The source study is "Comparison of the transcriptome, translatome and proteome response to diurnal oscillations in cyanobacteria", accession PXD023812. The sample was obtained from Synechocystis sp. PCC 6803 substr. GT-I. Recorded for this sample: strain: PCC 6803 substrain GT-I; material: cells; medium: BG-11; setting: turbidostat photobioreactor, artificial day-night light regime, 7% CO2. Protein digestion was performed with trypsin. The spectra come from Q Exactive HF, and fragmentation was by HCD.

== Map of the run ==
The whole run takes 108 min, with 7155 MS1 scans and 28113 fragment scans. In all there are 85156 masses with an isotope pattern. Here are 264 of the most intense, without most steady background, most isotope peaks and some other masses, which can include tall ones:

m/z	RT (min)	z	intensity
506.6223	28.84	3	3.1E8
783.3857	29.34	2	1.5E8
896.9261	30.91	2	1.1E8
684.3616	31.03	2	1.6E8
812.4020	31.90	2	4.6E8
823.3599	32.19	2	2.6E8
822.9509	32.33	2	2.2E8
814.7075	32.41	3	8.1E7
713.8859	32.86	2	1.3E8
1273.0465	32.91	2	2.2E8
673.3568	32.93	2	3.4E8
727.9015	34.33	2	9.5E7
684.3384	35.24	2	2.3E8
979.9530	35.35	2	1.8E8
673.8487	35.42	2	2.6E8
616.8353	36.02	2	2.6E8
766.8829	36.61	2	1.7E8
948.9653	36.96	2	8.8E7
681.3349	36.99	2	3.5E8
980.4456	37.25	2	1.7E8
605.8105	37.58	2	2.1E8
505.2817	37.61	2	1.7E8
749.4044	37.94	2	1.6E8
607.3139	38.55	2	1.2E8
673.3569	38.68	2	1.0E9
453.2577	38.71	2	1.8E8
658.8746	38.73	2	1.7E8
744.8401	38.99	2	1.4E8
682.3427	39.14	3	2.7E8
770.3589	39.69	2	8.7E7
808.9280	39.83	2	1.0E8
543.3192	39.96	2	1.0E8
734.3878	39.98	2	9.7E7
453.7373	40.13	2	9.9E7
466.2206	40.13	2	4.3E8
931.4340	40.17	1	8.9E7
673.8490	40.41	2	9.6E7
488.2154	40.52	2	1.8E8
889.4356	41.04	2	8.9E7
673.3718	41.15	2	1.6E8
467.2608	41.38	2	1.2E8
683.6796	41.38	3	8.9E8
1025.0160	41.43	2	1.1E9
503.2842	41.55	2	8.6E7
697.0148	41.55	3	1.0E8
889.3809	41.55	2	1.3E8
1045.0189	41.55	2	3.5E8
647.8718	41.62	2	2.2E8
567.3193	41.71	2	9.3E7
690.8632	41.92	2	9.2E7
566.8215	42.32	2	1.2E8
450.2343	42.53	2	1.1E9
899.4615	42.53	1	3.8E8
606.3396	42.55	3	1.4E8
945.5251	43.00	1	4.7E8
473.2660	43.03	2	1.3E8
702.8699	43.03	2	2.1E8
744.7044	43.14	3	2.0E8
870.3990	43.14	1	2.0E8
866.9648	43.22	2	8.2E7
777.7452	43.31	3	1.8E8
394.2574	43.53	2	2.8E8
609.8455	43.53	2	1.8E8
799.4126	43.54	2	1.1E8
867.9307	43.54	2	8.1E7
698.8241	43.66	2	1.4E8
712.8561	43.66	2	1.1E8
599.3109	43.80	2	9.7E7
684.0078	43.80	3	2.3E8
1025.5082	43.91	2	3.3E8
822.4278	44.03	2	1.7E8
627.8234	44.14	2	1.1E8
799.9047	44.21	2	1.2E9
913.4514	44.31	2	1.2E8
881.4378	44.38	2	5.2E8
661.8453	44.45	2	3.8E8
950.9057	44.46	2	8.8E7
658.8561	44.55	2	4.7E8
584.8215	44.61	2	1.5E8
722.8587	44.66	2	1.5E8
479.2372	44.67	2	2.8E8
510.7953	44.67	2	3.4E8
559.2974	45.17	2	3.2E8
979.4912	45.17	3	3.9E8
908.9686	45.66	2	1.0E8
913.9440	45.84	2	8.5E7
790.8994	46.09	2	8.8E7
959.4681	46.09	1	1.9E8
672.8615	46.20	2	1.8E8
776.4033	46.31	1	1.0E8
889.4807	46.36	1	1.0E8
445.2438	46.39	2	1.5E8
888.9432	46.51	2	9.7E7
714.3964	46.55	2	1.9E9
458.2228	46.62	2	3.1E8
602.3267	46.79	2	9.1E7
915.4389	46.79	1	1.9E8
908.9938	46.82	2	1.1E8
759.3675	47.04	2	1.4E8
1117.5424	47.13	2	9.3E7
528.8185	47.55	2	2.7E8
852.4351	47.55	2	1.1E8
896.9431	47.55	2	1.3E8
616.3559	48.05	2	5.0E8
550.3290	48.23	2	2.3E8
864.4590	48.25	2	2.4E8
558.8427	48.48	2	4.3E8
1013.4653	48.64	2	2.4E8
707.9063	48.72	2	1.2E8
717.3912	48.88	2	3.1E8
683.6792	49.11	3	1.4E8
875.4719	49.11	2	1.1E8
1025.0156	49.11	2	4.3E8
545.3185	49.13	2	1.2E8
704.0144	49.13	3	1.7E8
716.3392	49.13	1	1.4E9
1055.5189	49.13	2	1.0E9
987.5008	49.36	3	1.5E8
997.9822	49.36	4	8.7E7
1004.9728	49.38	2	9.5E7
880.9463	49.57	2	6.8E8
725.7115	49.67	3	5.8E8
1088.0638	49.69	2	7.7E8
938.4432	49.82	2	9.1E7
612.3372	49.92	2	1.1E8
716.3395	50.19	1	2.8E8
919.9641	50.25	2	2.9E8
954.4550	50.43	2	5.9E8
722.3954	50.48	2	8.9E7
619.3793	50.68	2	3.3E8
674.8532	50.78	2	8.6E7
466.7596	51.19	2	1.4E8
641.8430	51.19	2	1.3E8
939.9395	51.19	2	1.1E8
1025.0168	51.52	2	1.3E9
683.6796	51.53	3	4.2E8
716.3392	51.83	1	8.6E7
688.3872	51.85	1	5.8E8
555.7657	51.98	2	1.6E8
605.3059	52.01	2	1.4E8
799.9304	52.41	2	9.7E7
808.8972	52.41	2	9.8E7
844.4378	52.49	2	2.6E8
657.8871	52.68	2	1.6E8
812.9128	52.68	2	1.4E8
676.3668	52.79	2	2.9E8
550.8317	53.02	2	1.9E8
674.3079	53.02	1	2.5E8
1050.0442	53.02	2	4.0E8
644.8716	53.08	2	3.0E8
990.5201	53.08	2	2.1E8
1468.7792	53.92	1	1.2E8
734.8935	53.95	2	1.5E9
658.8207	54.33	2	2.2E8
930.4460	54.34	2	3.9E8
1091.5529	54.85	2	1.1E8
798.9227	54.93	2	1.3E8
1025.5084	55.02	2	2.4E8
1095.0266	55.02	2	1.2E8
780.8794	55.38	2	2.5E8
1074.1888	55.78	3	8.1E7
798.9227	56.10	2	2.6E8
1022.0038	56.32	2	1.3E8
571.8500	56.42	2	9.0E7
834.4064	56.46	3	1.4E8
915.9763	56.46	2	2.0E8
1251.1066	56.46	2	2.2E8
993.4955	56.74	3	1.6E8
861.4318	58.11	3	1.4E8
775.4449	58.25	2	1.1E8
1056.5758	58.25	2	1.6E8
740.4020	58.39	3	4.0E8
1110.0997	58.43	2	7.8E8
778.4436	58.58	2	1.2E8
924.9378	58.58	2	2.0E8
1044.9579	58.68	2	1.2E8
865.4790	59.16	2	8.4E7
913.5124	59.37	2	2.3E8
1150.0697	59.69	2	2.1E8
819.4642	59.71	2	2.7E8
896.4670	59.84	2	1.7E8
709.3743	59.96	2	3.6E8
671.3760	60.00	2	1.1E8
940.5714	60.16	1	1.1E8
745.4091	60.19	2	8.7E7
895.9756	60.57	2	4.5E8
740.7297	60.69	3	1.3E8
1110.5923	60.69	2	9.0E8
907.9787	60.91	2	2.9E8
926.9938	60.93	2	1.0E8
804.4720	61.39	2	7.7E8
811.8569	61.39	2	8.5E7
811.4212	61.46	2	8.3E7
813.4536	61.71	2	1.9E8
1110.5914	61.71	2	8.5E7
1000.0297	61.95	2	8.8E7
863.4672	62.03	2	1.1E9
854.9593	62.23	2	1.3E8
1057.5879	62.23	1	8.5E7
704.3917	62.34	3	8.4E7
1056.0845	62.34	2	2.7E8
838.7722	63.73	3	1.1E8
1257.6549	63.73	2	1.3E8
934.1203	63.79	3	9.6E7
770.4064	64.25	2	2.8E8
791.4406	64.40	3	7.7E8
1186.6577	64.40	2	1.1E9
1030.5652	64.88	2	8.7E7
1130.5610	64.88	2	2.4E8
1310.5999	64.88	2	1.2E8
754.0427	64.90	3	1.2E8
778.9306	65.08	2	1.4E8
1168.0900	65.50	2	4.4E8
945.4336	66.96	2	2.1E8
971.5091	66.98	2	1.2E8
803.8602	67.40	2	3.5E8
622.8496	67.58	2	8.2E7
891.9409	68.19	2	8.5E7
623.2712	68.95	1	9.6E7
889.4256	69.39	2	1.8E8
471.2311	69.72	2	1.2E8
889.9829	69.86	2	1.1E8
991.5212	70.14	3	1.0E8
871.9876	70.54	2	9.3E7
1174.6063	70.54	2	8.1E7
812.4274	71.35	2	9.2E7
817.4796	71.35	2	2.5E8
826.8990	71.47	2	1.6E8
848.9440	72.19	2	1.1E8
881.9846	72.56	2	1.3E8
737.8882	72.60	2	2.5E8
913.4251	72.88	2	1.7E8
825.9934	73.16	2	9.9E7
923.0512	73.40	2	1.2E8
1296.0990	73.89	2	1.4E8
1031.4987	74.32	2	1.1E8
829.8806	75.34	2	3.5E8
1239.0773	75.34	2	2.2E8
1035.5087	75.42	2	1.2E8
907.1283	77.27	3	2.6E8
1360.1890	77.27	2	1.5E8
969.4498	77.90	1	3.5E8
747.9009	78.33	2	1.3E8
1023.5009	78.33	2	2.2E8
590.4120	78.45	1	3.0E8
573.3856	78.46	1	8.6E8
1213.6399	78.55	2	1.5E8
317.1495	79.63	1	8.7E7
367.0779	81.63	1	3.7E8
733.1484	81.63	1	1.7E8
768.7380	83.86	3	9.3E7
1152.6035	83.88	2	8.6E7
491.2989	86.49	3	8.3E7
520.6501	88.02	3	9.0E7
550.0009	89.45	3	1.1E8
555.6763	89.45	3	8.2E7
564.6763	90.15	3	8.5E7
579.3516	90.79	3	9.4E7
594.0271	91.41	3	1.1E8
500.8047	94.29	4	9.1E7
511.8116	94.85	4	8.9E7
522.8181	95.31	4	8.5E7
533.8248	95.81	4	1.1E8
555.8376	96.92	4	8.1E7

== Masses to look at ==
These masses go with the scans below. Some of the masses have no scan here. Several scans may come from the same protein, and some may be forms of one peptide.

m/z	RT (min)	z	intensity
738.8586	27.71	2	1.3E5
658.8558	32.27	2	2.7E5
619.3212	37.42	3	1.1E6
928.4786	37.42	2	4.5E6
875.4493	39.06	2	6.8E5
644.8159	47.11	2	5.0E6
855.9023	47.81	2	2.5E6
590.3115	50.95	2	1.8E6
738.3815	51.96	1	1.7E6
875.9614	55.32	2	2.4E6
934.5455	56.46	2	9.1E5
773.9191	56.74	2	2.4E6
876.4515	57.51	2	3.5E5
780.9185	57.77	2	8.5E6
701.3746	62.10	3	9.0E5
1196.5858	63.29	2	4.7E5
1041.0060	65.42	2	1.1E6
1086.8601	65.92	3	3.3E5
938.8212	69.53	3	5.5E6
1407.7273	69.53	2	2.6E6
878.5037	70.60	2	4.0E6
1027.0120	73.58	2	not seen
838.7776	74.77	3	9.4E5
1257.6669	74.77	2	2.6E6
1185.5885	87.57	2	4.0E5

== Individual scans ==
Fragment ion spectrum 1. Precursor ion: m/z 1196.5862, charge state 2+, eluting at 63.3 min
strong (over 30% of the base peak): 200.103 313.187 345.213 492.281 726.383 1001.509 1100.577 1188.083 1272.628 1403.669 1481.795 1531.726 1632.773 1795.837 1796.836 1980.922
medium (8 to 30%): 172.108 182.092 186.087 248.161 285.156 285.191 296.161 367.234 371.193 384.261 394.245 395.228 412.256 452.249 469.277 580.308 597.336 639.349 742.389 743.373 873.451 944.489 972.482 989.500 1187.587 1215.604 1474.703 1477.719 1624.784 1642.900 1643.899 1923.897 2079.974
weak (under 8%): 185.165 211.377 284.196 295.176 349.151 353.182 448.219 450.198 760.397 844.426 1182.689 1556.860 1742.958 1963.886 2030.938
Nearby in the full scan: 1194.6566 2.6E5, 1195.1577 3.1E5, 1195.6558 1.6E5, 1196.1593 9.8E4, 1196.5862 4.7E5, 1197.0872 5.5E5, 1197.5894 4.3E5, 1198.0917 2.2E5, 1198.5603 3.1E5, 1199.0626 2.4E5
Call: QALVGQYTGAMGDVGAFSFFPTK 99%
Interpreted peaks: 172.11 is a2 | 182.09 is b2-H2O | 186.09 is int(GQ) | 200.10 is b2 | 248.16 is y2 | 284.20 is int(ALV) | 285.16 is int(VGQ) | 285.19 is a3 | 295.18 is b3-H2O | 296.16 is b3-NH3 | 313.19 is b3 | 345.21 is y3 | 349.15 is int(GQY) | 384.26 is a4 | 394.25 is b4-H2O | 395.23 is b4-NH3 | 412.26 is b4 | 448.22 is int(VGQY) | 450.20 is int(GQYT) | 452.25 is b5-NH3 | 469.28 is b5 | 492.28 is y4 | 580.31 is b6-NH3 | 597.34 is b6 | 639.35 is y5 | 726.38 is y6 | 742.39 is b7-H2O | 743.37 is b7-NH3 | 760.40 is b7 | 844.43 is b8-NH3 | 873.45 is y7 | 944.49 is y8 | 972.48 is b10-NH3 | 989.50 is b10 | 1001.51 is y9 | 1100.58 is y10 | 1187.59 is parent-H2O^2 | 1188.08 is parent-NH3^2 | 1215.60 is y11 | 1272.63 is y12 | 1403.67 is y13 | 1474.70 is y14 | 1531.73 is y15 | 1632.77 is y16 | 1795.84 is y17 | 1796.84 is y17 iso1 | 1923.90 is y18 | 1963.89 is y19-NH3 | 1980.92 is y19 | 2030.94 is b20-NH3 | 2079.97 is y20

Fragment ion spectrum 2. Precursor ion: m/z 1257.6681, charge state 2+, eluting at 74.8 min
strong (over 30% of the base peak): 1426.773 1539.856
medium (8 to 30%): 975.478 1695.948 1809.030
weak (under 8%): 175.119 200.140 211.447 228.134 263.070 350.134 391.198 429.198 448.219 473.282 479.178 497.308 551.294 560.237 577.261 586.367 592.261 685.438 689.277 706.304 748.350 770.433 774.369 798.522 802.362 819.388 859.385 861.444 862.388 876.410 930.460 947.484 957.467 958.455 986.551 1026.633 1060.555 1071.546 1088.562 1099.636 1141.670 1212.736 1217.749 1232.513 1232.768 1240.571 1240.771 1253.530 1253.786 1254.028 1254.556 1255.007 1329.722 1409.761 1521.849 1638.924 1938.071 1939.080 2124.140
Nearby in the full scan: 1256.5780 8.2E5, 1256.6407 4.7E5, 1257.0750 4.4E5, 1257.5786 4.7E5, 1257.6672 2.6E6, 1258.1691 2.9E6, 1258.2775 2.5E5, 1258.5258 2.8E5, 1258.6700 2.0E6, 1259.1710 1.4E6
Call: NIYGEELGVLPGMDEVLVLNALR 99%
Interpreted peaks: 175.12 is y1 | 200.14 is a2 | 228.13 is b2 | 350.13 is int(YGE) | 391.20 is b3 | 429.20 is int(GEEL) | 448.22 is b4 | 473.28 is y4 | 479.18 is int(YGEE) | 560.24 is b5-NH3 | 577.26 is b5 | 586.37 is y5 | 685.44 is y6 | 689.28 is b6-NH3 | 706.30 is b6 | 770.43 is y14^2 | 798.52 is y7 | 802.36 is b7-NH3 | 819.39 is b7 | 859.39 is b8-NH3 | 876.41 is b8 | 947.48 is a9 | 957.47 is b9-H2O | 958.46 is b9-NH3 | 975.48 is b9 | 1026.63 is y9 | 1071.55 is b10-NH3 | 1088.56 is b10 | 1329.72 is y12 | 1426.77 is y13 | 1521.85 is y14-H2O | 1539.86 is y14 | 1638.92 is y15 | 1695.95 is y16 | 1809.03 is y17 | 1938.07 is y18 | 1939.08 is y18 iso1 | 2124.14 is y20

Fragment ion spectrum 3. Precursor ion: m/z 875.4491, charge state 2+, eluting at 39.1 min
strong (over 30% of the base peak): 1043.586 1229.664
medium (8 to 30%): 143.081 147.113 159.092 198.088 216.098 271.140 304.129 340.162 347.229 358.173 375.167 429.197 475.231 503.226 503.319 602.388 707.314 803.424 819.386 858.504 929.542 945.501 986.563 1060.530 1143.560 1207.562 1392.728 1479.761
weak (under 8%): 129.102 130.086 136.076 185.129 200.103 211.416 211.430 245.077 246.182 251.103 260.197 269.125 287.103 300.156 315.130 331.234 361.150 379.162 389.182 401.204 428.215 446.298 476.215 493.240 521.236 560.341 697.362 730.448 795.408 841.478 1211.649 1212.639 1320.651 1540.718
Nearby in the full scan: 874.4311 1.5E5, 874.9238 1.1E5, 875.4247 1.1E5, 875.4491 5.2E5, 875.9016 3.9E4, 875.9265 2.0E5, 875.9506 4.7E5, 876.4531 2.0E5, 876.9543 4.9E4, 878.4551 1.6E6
Call: AAQSYWGGAQQVGVTVK 99%
Interpreted peaks: 129.10 is y1-H2O | 130.09 is y1-NH3 | 136.08 is Y immonium | 143.08 is b2 | 147.11 is y1 | 159.09 is W immonium | 198.09 is int(QS-H2O) | 200.10 is int(AQ) | 216.10 is int(QS) | 246.18 is y2 | 251.10 is int(SY) | 271.14 is b3 | 340.16 is b4-H2O | 347.23 is y3 | 358.17 is b4 | 361.15 is int(QSY-H2O) | 379.16 is int(QSY) | 446.30 is y4 | 493.24 is a5 | 503.23 is b5-H2O | 503.32 is y5 | 521.24 is b5 | 602.39 is y6 | 707.31 is b6 | 730.45 is y7 | 795.41 is y15-H2O^2 | 841.48 is y8-NH3 | 858.50 is y8 | 929.54 is y9 | 986.56 is y10 | 1043.59 is y11 | 1211.65 is y12-H2O | 1212.64 is y12-NH3 | 1229.66 is y12 | 1392.73 is y13 | 1479.76 is y14

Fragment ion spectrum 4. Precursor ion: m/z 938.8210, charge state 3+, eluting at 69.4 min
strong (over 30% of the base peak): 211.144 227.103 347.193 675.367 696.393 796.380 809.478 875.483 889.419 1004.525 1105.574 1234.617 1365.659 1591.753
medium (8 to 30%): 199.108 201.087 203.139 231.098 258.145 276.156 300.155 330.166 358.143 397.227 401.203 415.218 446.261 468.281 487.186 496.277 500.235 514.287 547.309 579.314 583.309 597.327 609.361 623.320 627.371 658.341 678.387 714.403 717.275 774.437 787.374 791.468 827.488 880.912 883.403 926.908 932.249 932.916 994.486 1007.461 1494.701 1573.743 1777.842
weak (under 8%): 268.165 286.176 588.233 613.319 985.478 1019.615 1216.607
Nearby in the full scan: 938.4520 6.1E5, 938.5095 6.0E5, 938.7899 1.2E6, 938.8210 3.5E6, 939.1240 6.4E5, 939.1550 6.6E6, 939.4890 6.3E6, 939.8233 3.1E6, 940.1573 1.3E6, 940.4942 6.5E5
Call: LATEVLSLPIWPEMETETVQTVAEK 99%
Interpreted peaks: 199.11 is int(PE-CO) | 201.09 is int(AE) | 211.14 is int(LP) | 227.10 is int(PE) | 231.10 is int(TE) | 258.15 is y2-H2O | 268.17 is b3-H2O | 276.16 is y2 | 286.18 is b3 | 300.16 is int(VAE) | 330.17 is y3-NH3 | 347.19 is y3 | 358.14 is int(PEM) | 397.23 is int(PIW) | 401.20 is int(ATEV) | 415.22 is b4 | 446.26 is y4 | 487.19 is int(PEME) | 496.28 is b5-H2O | 514.29 is b5 | 547.31 is y5 | 588.23 is int(PEMET) | 609.36 is b6-H2O | 623.32 is int(PIWPE) | 627.37 is b6 | 658.34 is y6-NH3 | 675.37 is y6 | 696.39 is b7-H2O | 714.40 is b7 | 717.28 is int(PEMETE) | 774.44 is y7 | 787.37 is y14-H2O^2 | 796.38 is y14^2 | 809.48 is b8-H2O | 827.49 is b8 | 875.48 is y8 | 880.91 is y15-NH3^2 | 889.42 is y15^2 | 985.48 is y17-H2O^2 | 994.49 is y17^2 | 1004.53 is y9 | 1019.62 is b10-H2O | 1105.57 is y10 | 1216.61 is y11-H2O | 1234.62 is y11 | 1365.66 is y12 | 1494.70 is y13 | 1573.74 is y14-H2O | 1591.75 is y14 | 1777.84 is y15

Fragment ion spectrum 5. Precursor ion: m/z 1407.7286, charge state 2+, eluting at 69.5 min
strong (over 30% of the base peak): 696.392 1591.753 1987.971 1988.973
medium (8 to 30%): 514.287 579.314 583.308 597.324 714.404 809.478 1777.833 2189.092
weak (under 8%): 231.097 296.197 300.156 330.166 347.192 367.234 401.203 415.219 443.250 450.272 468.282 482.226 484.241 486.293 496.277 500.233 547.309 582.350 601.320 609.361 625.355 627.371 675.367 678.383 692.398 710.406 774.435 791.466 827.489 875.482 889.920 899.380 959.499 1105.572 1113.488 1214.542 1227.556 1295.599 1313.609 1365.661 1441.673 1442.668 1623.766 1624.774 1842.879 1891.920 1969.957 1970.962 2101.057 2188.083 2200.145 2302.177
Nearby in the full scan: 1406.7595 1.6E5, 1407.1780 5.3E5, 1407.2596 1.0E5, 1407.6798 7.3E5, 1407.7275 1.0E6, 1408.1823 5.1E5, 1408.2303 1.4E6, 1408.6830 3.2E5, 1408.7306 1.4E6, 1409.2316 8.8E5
Same neutral mass as scan 4, at another charge and at about the same time. The peaks in common include scan 4's y5, y6, y7, y8, y10, y12, y14 and y15.
Call: LATEVLSLPIWPEMETETVQTVAEK 99%
Interpreted peaks: 231.10 is int(TE) | 300.16 is int(VAE) | 330.17 is y3-NH3 | 347.19 is y3 | 401.20 is int(ATEV) | 415.22 is b4 | 443.25 is int(TEVL) | 486.29 is a5 | 496.28 is b5-H2O | 514.29 is b5 | 547.31 is y5 | 609.36 is b6-H2O | 627.37 is b6 | 675.37 is y6 | 696.39 is b7-H2O | 714.40 is b7 | 774.44 is y7 | 809.48 is b8-H2O | 827.49 is b8 | 875.48 is y8 | 1105.57 is y10 | 1365.66 is y12 | 1591.75 is y14 | 1777.83 is y15 | 1969.96 is y17-H2O | 1970.96 is y17-H2O iso1 | 1987.97 is y17 | 1988.97 is y17 iso1 | 2101.06 is y18 | 2188.08 is y19 | 2189.09 is y19 iso1

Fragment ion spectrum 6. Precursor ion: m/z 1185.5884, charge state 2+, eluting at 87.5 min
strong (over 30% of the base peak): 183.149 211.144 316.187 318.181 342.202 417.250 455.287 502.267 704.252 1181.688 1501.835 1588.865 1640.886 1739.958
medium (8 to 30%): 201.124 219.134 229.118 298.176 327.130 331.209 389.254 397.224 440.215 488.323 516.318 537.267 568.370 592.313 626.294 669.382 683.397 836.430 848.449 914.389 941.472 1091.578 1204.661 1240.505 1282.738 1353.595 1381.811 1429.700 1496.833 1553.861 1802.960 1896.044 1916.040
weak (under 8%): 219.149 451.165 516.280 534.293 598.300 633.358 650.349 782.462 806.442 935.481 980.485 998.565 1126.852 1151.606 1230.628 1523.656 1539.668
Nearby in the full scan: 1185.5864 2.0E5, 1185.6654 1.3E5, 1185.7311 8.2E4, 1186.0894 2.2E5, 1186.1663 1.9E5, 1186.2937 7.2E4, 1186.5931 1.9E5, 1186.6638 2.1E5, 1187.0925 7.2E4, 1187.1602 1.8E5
Call: GLFVVPDDFNDPLPNDIWPLS 90%
Interpreted peaks: 201.12 is y2-H2O | 219.13 is y2 | 298.18 is y3-H2O | 316.19 is y3 | 318.18 is b3 | 327.13 is int(NDP) | 389.25 is a4 | 397.22 is int(IWP) | 417.25 is b4 | 440.22 is int(NDPL) | 488.32 is a5 | 502.27 is y4 | 516.32 is b5 | 537.27 is int(PLPND) | 626.29 is int(PNDIW) | 650.35 is int(PLPNDI) | 704.25 is int(PDDFND) | 941.47 is y8 | 1151.61 is y10 | 1429.70 is b13

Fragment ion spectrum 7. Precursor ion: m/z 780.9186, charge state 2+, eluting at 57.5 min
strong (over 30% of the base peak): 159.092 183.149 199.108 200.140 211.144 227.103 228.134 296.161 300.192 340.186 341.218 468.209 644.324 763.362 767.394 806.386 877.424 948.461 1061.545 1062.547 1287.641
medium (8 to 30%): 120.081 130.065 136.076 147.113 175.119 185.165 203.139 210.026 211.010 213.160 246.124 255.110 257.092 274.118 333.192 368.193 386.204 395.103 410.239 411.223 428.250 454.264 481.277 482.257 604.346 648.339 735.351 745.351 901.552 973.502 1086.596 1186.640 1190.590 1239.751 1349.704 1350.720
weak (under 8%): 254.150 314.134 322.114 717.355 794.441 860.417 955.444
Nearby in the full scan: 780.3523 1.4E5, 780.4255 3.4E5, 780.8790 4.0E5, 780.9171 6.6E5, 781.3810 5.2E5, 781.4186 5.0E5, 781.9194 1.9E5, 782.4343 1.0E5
Call: NLLSAPPTPPSADPLA 90%
Interpreted peaks: 200.14 is a2 | 203.14 is y2 | 228.13 is b2 | 296.16 is int(PPT) | 300.19 is y3 | 341.22 is b3 | 410.24 is b4-H2O | 411.22 is b4-NH3 | 428.25 is b4 | 468.21 is int(PPSAD) | 481.28 is b5-H2O | 482.26 is b5-NH3 | 767.39 is y8 | 794.44 is b8 | 1062.55 is y11
Further peaks fit a co-eluting peptide: WSPELAAAC(+57.02)ELWK (2+, m/z 780.88): 147.11 is y1 | 274.12 is b2 | 333.19 is y2 | 735.35 is y5 | 806.39 is y6 | 877.42 is y7 | 948.46 is y8 | 1061.55 is y9 | 1190.59 is y10 | 1287.64 is y11

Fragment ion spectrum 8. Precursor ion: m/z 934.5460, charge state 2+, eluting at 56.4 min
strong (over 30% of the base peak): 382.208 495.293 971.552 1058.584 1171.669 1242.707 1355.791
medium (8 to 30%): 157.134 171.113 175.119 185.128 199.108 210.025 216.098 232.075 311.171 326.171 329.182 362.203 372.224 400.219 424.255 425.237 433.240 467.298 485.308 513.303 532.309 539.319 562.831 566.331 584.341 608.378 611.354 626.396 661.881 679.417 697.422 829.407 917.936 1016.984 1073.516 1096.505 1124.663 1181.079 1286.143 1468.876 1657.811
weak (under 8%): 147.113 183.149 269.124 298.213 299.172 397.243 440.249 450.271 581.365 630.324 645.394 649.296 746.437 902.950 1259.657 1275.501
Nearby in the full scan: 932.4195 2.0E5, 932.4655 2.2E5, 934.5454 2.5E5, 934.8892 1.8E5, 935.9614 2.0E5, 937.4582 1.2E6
Call: ALGGTILAISPQTLVASQK 99%
Interpreted peaks: 147.11 is y1 | 157.13 is a2 | 171.11 is int(LG) | 185.13 is b2 | 216.10 is int(SQ) | 298.21 is int(ILA) | 299.17 is b4 | 329.18 is int(LGGT) | 362.20 is y3 | 372.22 is a5 | 382.21 is b5-H2O | 400.22 is b5 | 433.24 is y4 | 440.25 is int(PQTL) | 485.31 is a6 | 495.29 is b6-H2O | 513.30 is b6 | 532.31 is y5 | 539.32 is int(PQTLV) | 608.38 is b7-H2O | 645.39 is y6 | 679.42 is b8-H2O | 697.42 is b8 | 746.44 is y7 | 971.55 is y9 | 1058.58 is y10 | 1171.67 is y11 | 1242.71 is y12 | 1355.79 is y13 | 1468.88 is y14

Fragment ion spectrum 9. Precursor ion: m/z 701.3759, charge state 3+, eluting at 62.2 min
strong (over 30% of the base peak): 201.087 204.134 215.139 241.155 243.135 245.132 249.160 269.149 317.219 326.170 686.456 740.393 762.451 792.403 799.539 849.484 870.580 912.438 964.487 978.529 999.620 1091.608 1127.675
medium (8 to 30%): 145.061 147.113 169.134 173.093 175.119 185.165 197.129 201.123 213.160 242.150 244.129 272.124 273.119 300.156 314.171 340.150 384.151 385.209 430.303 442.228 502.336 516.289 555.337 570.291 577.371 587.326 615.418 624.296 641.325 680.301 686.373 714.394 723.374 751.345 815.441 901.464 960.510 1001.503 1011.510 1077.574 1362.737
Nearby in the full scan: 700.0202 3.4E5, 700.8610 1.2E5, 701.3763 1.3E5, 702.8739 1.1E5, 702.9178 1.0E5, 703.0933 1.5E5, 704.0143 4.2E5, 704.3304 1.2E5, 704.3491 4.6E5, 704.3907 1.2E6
Call: AEIQQAVN(+0.98)GVLESGQFILGK 95%
Interpreted peaks: 145.06 is int(SG) | 147.11 is y1 | 173.09 is a2 | 185.17 is int(VL-CO) | 201.09 is b2 | 204.13 is y2 | 213.16 is int(VL) | 215.14 is int(EI-CO) | 242.15 is int(IQ) | 243.14 is int(EI) | 272.12 is int(VN(+0.98)G) | 273.12 is int(SGQ) | 314.17 is b3 | 317.22 is y3 | 385.21 is int(N(+0.98)GVL) | 430.30 is y4 | 442.23 is b4 | 570.29 is b5 | 577.37 is y5 | 587.33 is y11-NH3^2 | 624.30 is b6-NH3 | 641.33 is b6 | 723.37 is b7-NH3 | 740.39 is b7 | 762.45 is y7 | 849.48 is y8 | 912.44 is b9 | 960.51 is y9-H2O | 978.53 is y9 | 1011.51 is b10 | 1091.61 is y10 | 1362.74 is y13

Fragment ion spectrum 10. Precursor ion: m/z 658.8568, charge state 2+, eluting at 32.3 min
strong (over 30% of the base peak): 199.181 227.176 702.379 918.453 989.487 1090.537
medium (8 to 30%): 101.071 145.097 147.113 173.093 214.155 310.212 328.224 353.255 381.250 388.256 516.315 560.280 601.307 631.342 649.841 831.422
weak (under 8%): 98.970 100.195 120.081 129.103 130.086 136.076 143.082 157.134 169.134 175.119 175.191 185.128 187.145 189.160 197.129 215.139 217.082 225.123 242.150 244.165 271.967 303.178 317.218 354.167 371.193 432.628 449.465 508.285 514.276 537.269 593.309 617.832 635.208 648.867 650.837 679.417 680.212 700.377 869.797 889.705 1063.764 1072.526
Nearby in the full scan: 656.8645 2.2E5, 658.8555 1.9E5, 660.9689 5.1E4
Call: LLTASEADQAGLK 99%
Interpreted peaks: 101.07 is Q immonium | 129.10 is y1-H2O | 130.09 is y1-NH3 | 145.10 is int(TA-CO) | 147.11 is y1 | 173.09 is int(TA) | 187.15 is int(LT-CO) | 197.13 is int(LT-H2O) | 199.18 is a2 | 215.14 is int(LT) | 217.08 is int(SE) | 227.18 is b2 | 242.15 is int(AGL) | 310.21 is b3-H2O | 317.22 is y3 | 328.22 is b3 | 381.25 is b4-H2O | 388.26 is y4 | 516.32 is y5 | 593.31 is y12-H2O^2 | 631.34 is y6 | 702.38 is y7 | 831.42 is y8 | 918.45 is y9 | 989.49 is y10 | 1072.53 is y11-H2O | 1090.54 is y11

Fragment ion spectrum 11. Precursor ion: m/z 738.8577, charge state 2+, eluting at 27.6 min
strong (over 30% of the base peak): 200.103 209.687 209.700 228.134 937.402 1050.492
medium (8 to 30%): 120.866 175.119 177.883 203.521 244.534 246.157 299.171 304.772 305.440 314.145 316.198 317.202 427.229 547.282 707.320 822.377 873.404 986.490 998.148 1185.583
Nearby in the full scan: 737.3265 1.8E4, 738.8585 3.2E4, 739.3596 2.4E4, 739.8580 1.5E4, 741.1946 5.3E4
Call: LNAQIDQM(+15.99)TAEAR 99%
Interpreted peaks: 175.12 is y1 | 200.10 is int(AQ) | 228.13 is b2 | 246.16 is y2 | 299.17 is b3 | 314.15 is int(NAQ) | 427.23 is b4 | 547.28 is y5 | 822.38 is y7 | 873.40 is y8-CH4SO | 937.40 is y8 | 986.49 is y9-CH4SO | 1050.49 is y9 | 1185.58 is y11-CH4SO

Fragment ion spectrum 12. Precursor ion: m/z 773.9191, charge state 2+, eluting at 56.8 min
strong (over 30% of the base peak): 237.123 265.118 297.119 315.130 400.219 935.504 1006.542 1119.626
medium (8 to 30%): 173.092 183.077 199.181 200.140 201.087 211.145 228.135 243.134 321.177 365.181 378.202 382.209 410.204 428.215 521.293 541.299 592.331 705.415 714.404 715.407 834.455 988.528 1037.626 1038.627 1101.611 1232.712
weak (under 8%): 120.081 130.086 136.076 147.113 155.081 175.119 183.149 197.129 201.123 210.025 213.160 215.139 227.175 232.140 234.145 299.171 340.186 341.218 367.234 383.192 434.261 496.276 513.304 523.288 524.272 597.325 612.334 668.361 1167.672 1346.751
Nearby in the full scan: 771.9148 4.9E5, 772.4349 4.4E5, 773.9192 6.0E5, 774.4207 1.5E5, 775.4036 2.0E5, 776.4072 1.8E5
Call: EANILATEIASLSSK 99%
Interpreted peaks: 130.09 is y1-NH3 | 147.11 is y1 | 173.09 is a2 | 183.08 is b2-H2O | 199.18 is int(IL-CO) | 200.14 is int(NI-CO) | 201.09 is b2 | 201.12 is int(SL) | 215.14 is int(EI-CO) | 227.18 is int(IL) | 228.14 is int(NI) | 234.15 is y2 | 243.13 is int(EI) | 297.12 is b3-H2O | 299.17 is int(ANI) | 315.13 is b3 | 321.18 is y3 | 341.22 is int(NIL) | 400.22 is a4 | 410.20 is b4-H2O | 428.22 is b4 | 434.26 is y4 | 513.30 is a5 | 521.29 is y5 | 523.29 is b5-H2O | 524.27 is b5-NH3 | 541.30 is b5 | 592.33 is y6 | 612.33 is b6 | 705.42 is y7 | 834.46 is y8 | 935.50 is y9 | 988.53 is y10-H2O | 1006.54 is y10 | 1101.61 is y11-H2O | 1119.63 is y11 | 1232.71 is y12 | 1346.75 is y13

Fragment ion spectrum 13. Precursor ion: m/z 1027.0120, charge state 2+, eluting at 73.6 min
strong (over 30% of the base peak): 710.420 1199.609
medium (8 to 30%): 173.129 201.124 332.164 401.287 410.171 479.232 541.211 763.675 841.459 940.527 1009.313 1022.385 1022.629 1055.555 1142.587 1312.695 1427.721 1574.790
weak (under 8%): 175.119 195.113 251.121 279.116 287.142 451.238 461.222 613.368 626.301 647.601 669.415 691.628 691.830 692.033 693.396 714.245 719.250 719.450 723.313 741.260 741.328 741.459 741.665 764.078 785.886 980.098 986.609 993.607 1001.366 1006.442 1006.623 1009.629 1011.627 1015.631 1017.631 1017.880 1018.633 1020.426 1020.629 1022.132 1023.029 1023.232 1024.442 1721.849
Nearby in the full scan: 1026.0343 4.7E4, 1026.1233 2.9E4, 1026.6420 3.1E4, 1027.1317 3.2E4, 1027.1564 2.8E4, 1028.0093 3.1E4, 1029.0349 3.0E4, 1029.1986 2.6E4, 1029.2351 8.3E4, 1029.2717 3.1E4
Call: SLMFFDIGSDVMPPDLIR 99%
Interpreted peaks: 173.13 is a2 | 175.12 is y1 | 195.11 is int(PP) | 201.12 is b2 | 251.12 is int(MF-CO) | 279.12 is int(MF) | 332.16 is b3 | 401.29 is y3 | 410.17 is int(FFD) | 451.24 is a4 | 461.22 is b4-H2O | 479.23 is b4 | 541.21 is int(MFFD) | 613.37 is y5 | 626.30 is b5 | 693.40 is y6-NH3 | 710.42 is y6 | 723.31 is b6-H2O | 741.33 is b6 | 841.46 is y7 | 940.53 is y8 | 1055.56 is y9 | 1142.59 is y10 | 1199.61 is y11 | 1312.70 is y12 | 1427.72 is y13 | 1574.79 is y14 | 1721.85 is y15

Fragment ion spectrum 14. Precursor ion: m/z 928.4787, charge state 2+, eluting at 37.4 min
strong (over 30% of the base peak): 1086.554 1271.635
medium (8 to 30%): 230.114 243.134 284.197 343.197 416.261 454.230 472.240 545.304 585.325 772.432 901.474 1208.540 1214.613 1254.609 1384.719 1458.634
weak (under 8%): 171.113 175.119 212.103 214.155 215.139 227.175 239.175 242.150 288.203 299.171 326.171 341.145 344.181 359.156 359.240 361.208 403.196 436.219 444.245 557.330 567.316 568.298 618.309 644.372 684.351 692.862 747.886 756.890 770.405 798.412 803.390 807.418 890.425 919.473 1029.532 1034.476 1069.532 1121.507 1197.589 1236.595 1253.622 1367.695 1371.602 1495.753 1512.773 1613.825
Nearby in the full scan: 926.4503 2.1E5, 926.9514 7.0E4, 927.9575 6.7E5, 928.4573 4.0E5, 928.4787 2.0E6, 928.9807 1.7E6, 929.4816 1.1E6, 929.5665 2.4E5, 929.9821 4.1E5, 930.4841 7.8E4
Call: LETQIGQGQEQVEGALR 99%
Interpreted peaks: 175.12 is y1 | 212.10 is int(TQ-H2O) | 214.16 is int(QI-CO) | 215.14 is a2 | 230.11 is int(TQ) | 242.15 is int(QI) | 243.13 is b2 | 288.20 is y2 | 299.17 is int(QIG) | 326.17 is b3-H2O | 341.15 is int(ETQ-H2O) | 343.20 is int(TQI) | 344.18 is b3 | 359.16 is int(ETQ) | 359.24 is y3 | 416.26 is y4 | 444.25 is a4 | 454.23 is b4-H2O | 472.24 is b4 | 545.30 is y5 | 557.33 is a5 | 567.32 is b5-H2O | 568.30 is b5-NH3 | 585.33 is b5 | 644.37 is y6 | 684.35 is y13-NH3^2 | 692.86 is y13^2 | 747.89 is y14-H2O^2 | 756.89 is y14^2 | 770.41 is b7 | 772.43 is y7 | 798.41 is y15-H2O^2 | 807.42 is y15^2 | 901.47 is y8 | 919.47 is parent-H2O^2 | 1029.53 is y9 | 1069.53 is y10-NH3 | 1086.55 is y10 | 1197.59 is y11-NH3 | 1214.61 is y11 | 1253.62 is y12-H2O | 1254.61 is y12-NH3 | 1271.64 is y12 | 1367.70 is y13-NH3 | 1384.72 is y13 | 1495.75 is y14-NH3 | 1512.77 is y14 | 1613.83 is y15
Further peaks fit a co-eluting peptide: VALLSYSSGSSGQGADVEK (2+, m/z 927.96): 171.11 is b2 | 284.20 is b3 | 618.31 is y6 | 803.39 is y8 | 890.43 is y9 | 1034.48 is y11 | 1121.51 is y12 | 1208.54 is y13 | 1371.60 is y14 | 1458.63 is y15

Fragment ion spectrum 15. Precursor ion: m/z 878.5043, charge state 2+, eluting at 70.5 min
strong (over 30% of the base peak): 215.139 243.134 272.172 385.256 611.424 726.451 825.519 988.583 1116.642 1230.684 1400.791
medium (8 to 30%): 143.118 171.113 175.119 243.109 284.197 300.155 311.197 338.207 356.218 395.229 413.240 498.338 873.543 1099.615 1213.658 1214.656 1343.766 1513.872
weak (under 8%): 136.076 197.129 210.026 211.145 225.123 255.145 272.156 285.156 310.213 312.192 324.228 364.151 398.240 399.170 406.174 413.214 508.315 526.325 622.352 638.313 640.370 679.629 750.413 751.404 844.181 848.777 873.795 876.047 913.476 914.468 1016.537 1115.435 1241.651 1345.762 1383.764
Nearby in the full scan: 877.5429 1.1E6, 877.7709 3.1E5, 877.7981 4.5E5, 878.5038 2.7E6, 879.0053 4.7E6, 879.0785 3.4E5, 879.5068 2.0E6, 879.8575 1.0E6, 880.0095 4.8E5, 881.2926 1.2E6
Call: ELLGLNQYVDLIIPR 99%
Interpreted peaks: 136.08 is Y immonium | 143.12 is int(LG-CO) | 171.11 is int(LG) | 175.12 is y1 | 211.15 is int(IP) | 215.14 is a2 | 225.12 is b2-H2O | 243.11 is int(NQ) | 243.13 is b2 | 255.15 is y2-NH3 | 272.17 is y2 | 284.20 is int(LLG) | 285.16 is int(GLN) | 324.23 is int(IIP) | 338.21 is b3-H2O | 356.22 is b3 | 385.26 is y3 | 395.23 is b4-H2O | 398.24 is int(LGLN) | 406.17 is int(NQY) | 413.21 is int(GLNQ) | 413.24 is b4 | 498.34 is y4 | 508.32 is b5-H2O | 526.33 is b5 | 611.42 is y5 | 622.35 is b6-H2O | 640.37 is b6 | 726.45 is y6 | 750.41 is b7-H2O | 751.40 is b7-NH3 | 825.52 is y7 | 913.48 is b8-H2O | 914.47 is b8-NH3 | 988.58 is y8 | 1099.62 is y9-NH3 | 1116.64 is y9 | 1213.66 is y10-NH3 | 1214.66 is y10-NH3 iso1 | 1230.68 is y10 | 1241.65 is b11-NH3 | 1343.77 is y11 | 1383.76 is y12-NH3 | 1400.79 is y12 | 1513.87 is y13

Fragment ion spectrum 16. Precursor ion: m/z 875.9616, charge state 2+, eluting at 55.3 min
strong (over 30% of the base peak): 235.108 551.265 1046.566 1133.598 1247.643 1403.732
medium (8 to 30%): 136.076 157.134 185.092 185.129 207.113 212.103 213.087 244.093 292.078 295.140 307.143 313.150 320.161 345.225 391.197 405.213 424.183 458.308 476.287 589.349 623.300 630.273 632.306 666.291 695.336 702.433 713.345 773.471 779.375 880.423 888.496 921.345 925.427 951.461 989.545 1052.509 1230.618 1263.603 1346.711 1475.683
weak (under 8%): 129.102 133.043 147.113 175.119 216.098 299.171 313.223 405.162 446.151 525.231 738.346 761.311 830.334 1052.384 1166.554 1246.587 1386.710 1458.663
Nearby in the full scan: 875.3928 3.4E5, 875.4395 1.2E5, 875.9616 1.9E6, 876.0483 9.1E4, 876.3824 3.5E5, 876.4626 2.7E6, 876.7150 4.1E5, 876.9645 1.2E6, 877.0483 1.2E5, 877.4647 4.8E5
Call: YAIGVNSGTDALMIGLR 99%
Interpreted peaks: 136.08 is Y immonium | 175.12 is y1 | 207.11 is a2 | 235.11 is b2 | 345.23 is y3 | 405.21 is b4 | 458.31 is y4 | 589.35 is y5 | 702.43 is y6 | 773.47 is y7 | 888.50 is y8 | 989.55 is y9 | 1046.57 is y10 | 1133.60 is y11 | 1230.62 is y12-NH3 | 1247.64 is y12 | 1346.71 is y13 | 1386.71 is y14-NH3 | 1403.73 is y14
Further peaks fit a co-eluting peptide: AINESDMC(+57.02)MVPDPNTATIDPFC(+57.02)K (3+, m/z 876.05): 147.11 is y1 | 185.13 is b2 | 299.17 is b3 | 307.14 is y2 | 551.27 is y4 | 630.27 is b6 | 666.29 is y5 | 761.31 is b7 | 779.38 is y6 | 880.42 is y7 | 921.35 is b8 | 951.46 is y8 | 1052.38 is b9 | 1052.51 is y9 | 1166.55 is y10 | 1263.60 is y11 | 1475.68 is y13

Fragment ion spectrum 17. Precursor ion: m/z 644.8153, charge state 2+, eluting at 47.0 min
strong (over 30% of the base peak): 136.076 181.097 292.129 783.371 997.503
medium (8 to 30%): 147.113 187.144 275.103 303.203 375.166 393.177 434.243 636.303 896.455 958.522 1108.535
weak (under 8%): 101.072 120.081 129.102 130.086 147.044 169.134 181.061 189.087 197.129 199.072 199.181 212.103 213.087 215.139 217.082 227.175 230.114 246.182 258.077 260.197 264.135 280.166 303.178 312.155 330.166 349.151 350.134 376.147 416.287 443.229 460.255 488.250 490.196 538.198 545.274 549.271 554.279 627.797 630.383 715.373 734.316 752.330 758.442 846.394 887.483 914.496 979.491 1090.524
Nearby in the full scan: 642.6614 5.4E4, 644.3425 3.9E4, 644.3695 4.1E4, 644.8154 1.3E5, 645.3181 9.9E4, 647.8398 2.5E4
Call: YQTIFSDMGVK 99%
Interpreted peaks: 101.07 is Q immonium | 120.08 is F immonium | 129.10 is y1-H2O | 130.09 is y1-NH3 | 136.08 is Y immonium | 147.11 is y1 | 187.14 is int(TI-CO) | 197.13 is int(TI-H2O) | 212.10 is int(QT-H2O) | 215.14 is int(TI) | 230.11 is int(QT) | 246.18 is y2 | 264.14 is a2 | 275.10 is b2-NH3 | 292.13 is b2 | 303.20 is y3 | 350.13 is int(FSD) | 375.17 is b3-H2O | 376.15 is b3-NH3 | 393.18 is b3 | 434.24 is y4 | 488.25 is b4-H2O | 549.27 is y5 | 554.28 is y10-H2O^2 | 636.30 is y6 | 783.37 is y7 | 896.46 is y8 | 979.49 is y9-H2O | 997.50 is y9 | 1108.54 is y10-NH3

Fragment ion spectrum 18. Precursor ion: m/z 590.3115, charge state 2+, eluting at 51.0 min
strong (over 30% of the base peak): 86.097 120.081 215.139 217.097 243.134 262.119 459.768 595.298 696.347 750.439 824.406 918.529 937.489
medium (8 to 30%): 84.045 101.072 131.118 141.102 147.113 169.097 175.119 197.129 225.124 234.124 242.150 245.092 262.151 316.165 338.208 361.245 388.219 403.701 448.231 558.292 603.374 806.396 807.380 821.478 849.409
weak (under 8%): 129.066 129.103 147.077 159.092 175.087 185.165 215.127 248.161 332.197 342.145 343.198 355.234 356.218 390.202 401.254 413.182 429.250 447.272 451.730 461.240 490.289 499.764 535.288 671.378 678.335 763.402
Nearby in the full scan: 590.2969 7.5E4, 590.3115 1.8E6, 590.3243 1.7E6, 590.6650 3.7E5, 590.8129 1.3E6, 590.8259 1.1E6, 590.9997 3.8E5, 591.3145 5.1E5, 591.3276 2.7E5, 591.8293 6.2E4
Call: EILQTFWSR 99%
Interpreted peaks: 84.05 is E-H2O immonium | 86.10 is L/I immonium | 101.07 is Q immonium | 120.08 is F immonium | 159.09 is W immonium | 175.12 is y1 | 215.14 is a2 | 225.12 is b2-H2O | 242.15 is int(LQ) | 243.13 is b2 | 262.15 is y2 | 338.21 is b3-H2O | 355.23 is int(ILQ) | 356.22 is b3 | 403.70 is y6-H2O^2 | 448.23 is y3 | 595.30 is y4 | 678.34 is y5-H2O | 696.35 is y5 | 806.40 is y6-H2O | 807.38 is y6-NH3 | 824.41 is y6 | 937.49 is y7
Further peaks fit a co-eluting peptide: ITQVIGPVIDAQFPSGK (3+, m/z 590.66): 147.11 is y1 | 343.20 is b3 | 388.22 is y4 | 535.29 is y5 | 849.41 is y8

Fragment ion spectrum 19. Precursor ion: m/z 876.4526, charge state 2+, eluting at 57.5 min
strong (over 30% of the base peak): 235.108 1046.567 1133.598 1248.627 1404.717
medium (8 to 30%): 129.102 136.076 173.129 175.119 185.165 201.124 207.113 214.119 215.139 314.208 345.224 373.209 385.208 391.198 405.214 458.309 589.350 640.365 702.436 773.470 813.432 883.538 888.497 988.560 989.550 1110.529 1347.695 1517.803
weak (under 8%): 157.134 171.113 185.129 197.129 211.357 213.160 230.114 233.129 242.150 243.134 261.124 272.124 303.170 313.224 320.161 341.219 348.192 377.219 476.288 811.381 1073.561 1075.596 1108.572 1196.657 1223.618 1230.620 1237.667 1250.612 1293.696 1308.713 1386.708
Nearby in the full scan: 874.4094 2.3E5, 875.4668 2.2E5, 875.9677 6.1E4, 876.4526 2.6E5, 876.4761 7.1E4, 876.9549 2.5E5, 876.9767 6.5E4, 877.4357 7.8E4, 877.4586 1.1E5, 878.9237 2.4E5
Compared with scan 16, the neutral mass is about 0.98 Da heavier. The peaks in common include scan 16's y4, y5, y6, y7, y8, y9, y10 and y11. Shifted by that mass: scan 16's y12 to 1248.63, y13 to 1347.70, y14 to 1404.72.
Call: YAIGVN(+0.98)SGTDALMIGLR 99%
Interpreted peaks: 136.08 is Y immonium | 157.13 is int(AI-CO) | 171.11 is int(IG) | 175.12 is y1 | 185.13 is int(AI) | 207.11 is a2 | 235.11 is b2 | 242.15 is int(AIG) | 272.12 is int(GVN(+0.98)) | 341.22 is int(AIGV) | 345.22 is y3 | 348.19 is b3 | 377.22 is a4 | 385.21 is int(IGVN(+0.98)) | 405.21 is b4 | 458.31 is y4 | 589.35 is y5 | 702.44 is y6 | 773.47 is y7 | 888.50 is y8 | 989.55 is y9 | 1046.57 is y10 | 1133.60 is y11 | 1230.62 is y12-H2O | 1248.63 is y12 | 1347.70 is y13 | 1386.71 is y14-H2O | 1404.72 is y14 | 1517.80 is y15

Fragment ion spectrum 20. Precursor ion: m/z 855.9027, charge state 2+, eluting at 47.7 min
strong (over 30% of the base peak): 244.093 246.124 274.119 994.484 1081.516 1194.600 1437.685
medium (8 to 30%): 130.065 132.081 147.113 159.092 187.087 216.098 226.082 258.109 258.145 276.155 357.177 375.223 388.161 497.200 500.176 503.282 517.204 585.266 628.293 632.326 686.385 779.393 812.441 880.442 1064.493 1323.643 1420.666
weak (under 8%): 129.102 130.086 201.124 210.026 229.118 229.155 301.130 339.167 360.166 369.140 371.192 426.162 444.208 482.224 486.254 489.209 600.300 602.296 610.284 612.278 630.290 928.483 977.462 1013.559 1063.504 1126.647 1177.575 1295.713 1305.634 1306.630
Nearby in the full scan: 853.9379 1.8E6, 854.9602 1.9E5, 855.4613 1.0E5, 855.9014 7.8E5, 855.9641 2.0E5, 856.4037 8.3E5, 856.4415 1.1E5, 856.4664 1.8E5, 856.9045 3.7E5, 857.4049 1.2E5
Call: SWNELSNTFEQVEK 99%
Interpreted peaks: 129.10 is y1-H2O | 130.09 is y1-NH3 | 147.11 is y1 | 159.09 is W immonium | 201.12 is int(LS) | 216.10 is int(NT) | 226.08 is int(NE-H2O) | 229.12 is int(VE) | 244.09 is int(NE) | 246.12 is a2 | 258.11 is int(EQ) | 258.15 is y2-H2O | 274.12 is b2 | 276.16 is y2 | 301.13 is int(WN) | 339.17 is int(NEL-H2O) | 357.18 is int(NEL) | 360.17 is a3 | 375.22 is y3 | 388.16 is b3 | 444.21 is int(NELS) | 486.25 is y4-NH3 | 489.21 is a4 | 500.18 is b4-NH3 | 503.28 is y4 | 517.20 is b4 | 602.30 is a5 | 612.28 is b5-H2O | 630.29 is b5 | 632.33 is y5 | 779.39 is y6 | 880.44 is y7 | 977.46 is y8-NH3 | 994.48 is y8 | 1063.50 is y9-H2O | 1064.49 is y9-NH3 | 1081.52 is y9 | 1177.58 is y10-NH3 | 1194.60 is y10 | 1305.63 is y11-H2O | 1306.63 is y11-H2O iso1 | 1323.64 is y11 | 1420.67 is y12-NH3 | 1437.69 is y12

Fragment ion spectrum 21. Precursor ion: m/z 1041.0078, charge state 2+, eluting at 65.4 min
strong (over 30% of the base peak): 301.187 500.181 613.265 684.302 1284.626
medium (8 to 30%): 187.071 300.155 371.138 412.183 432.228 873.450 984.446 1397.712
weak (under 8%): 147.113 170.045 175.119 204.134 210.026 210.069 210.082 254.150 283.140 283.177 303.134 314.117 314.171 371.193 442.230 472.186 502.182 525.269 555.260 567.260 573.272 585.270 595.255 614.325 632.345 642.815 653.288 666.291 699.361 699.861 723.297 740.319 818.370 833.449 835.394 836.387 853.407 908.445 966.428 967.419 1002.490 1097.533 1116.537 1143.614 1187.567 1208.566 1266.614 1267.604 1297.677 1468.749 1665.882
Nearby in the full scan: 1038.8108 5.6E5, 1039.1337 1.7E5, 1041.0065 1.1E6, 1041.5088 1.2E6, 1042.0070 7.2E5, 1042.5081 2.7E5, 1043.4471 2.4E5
Call: C(+39.99)GLGELALPANEPGSSIMPGK 70%
Interpreted peaks: 147.11 is y1 | 187.07 is int(GE) | 204.13 is y2 | 283.14 is int(PAN) | 283.18 is y3-H2O | 300.16 is int(LGE) | 301.19 is y3 | 314.12 is b3 | 314.17 is int(ELA) | 371.14 is b4 | 371.19 is int(GELA) | 412.18 is int(PANE) | 432.23 is y4 | 442.23 is int(PGSSI) | 472.19 is a5 | 500.18 is b5 | 573.27 is int(PGSSIM) | 585.27 is a6 | 595.26 is b6-H2O | 613.27 is b6 | 632.35 is y6 | 642.82 is y13^2 | 666.29 is b7-H2O | 684.30 is b7 | 699.36 is y14^2 | 699.86 is y14^2 iso1 | 873.45 is y9 | 1002.49 is y10 | 1116.54 is y11 | 1187.57 is y12 | 1208.57 is b12 | 1266.61 is y13-H2O | 1267.60 is y13-NH3 | 1284.63 is y13 | 1397.71 is y14 | 1468.75 is y15

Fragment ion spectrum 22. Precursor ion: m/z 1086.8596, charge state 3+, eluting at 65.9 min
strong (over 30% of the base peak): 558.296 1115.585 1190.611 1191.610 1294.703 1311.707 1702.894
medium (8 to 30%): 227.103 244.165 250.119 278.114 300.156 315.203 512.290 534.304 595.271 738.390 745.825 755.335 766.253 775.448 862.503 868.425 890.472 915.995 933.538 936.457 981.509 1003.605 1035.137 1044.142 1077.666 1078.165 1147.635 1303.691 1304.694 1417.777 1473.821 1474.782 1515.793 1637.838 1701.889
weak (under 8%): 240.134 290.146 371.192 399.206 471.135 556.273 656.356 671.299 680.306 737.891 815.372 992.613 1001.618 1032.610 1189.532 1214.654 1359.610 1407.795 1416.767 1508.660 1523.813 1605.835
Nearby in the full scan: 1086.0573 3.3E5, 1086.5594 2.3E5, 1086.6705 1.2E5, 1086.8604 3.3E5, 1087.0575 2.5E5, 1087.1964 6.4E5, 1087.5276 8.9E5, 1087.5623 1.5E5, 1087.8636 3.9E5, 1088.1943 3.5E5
Call: DALANAMQGM(+15.99)GISTMIYYPVPQDQLPVYR 90% / DALANAM(+15.99)QGMGISTMIYYPVPQDQLPVYR 10%
Interpreted peaks, assuming the first: 300.16 is b3 | 371.19 is b4 | 534.30 is y4 | 556.27 is b6 | 558.30 is y9^2 | 656.36 is y11^2 | 737.89 is y12^2 | 738.39 is y12^2 iso1 | 775.45 is y6 | 815.37 is b8 | 890.47 is y7 | 1115.59 is y9 | 1189.53 is b12 | 1214.65 is y10 | 1311.71 is y11 | 1359.61 is b14-H2O | 1474.78 is y12 | 1508.66 is b15 | 1637.84 is y13

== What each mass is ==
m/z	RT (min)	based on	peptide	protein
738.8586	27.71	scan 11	LNAQIDQM(+15.99)TAEAR	Sll1863 protein (P74485)
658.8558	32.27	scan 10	LLTASEADQAGLK	dnaX and dnaZ
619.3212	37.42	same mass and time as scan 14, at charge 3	LETQIGQGQEQVEGALR	Sll1757 protein (P73652)
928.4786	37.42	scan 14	LETQIGQGQEQVEGALR	Sll1757 protein (P73652)
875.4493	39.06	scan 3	AAQSYWGGAQQVGVTVK	Slr1794 protein (P72799)
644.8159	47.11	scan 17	YQTIFSDMGVK	cphB
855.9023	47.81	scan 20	SWNELSNTFEQVEK	Sll1863 protein (P74485)
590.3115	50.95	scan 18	EILQTFWSR	cphB
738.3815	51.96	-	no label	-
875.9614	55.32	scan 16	YAIGVNSGTDALMIGLR	degT
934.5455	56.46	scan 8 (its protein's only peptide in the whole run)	ALGGTILAISPQTLVASQK	thioredoxin-dependent peroxiredoxin (P73776) (rests on one peptide)
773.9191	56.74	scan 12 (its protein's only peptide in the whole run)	EANILATEIASLSSK	Slr1033 protein (P73143) (rests on one peptide)
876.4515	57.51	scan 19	YAIGVN(+0.98)SGTDALMIGLR	degT
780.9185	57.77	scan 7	NLLSAPPTPPSADPLA	Sll1757 protein (P73652)
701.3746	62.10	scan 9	AEIQQAVN(+0.98)GVLESGQFILGK	degT
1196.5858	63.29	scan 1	QALVGQYTGAMGDVGAFSFFPTK	degT
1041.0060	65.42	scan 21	C(+39.99)GLGELALPANEPGSSIMPGK (uncertain)	fumC, if the peptide is right
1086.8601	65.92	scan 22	DALANAMQGM(+15.99)GISTMIYYPVPQDQLPVYR (site uncertain)	degT
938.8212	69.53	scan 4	LATEVLSLPIWPEMETETVQTVAEK	degT
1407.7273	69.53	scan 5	LATEVLSLPIWPEMETETVQTVAEK	degT
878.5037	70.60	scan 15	ELLGLNQYVDLIIPR	proA1
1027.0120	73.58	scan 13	SLMFFDIGSDVMPPDLIR	fumC
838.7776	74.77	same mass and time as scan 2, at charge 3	NIYGEELGVLPGMDEVLVLNALR	Slr1794 protein (P72799)
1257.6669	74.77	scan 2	NIYGEELGVLPGMDEVLVLNALR	Slr1794 protein (P72799)
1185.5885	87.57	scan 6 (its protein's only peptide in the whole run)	GLFVVPDDFNDPLPNDIWPLS	Ssl1004 protein (Q55520) (rests on one peptide)

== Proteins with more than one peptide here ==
- Scans 1, 4, 5, 9, 16, 19 and 22: 5 peptides of Pleiotropic regulatory protein (degT, P74668). These scans cover residues 17-36, 53-69, 183-205, 313-341 and 353-377 of its 385 residues.
- Scans 2 and 3: 2 peptides of Slr1794 protein (slr1794, P72799). These scans cover residues 94-116 and 227-243 of its 362 residues.
- Scans 7 and 14: 2 peptides of Sll1757 protein (sll1757, P73652). These scans cover residues 142-158 and 277-292 of its 292 residues.
- Scans 11 and 20: 2 peptides of Sll1863 protein (sll1863, P74485). These scans cover residues 31-43 and 92-105 of its 107 residues.
- Scans 17 and 18: 2 peptides of Cyanophycinase (cphB, P73832). These scans cover residues 23-31 and 56-66 of its 271 residues.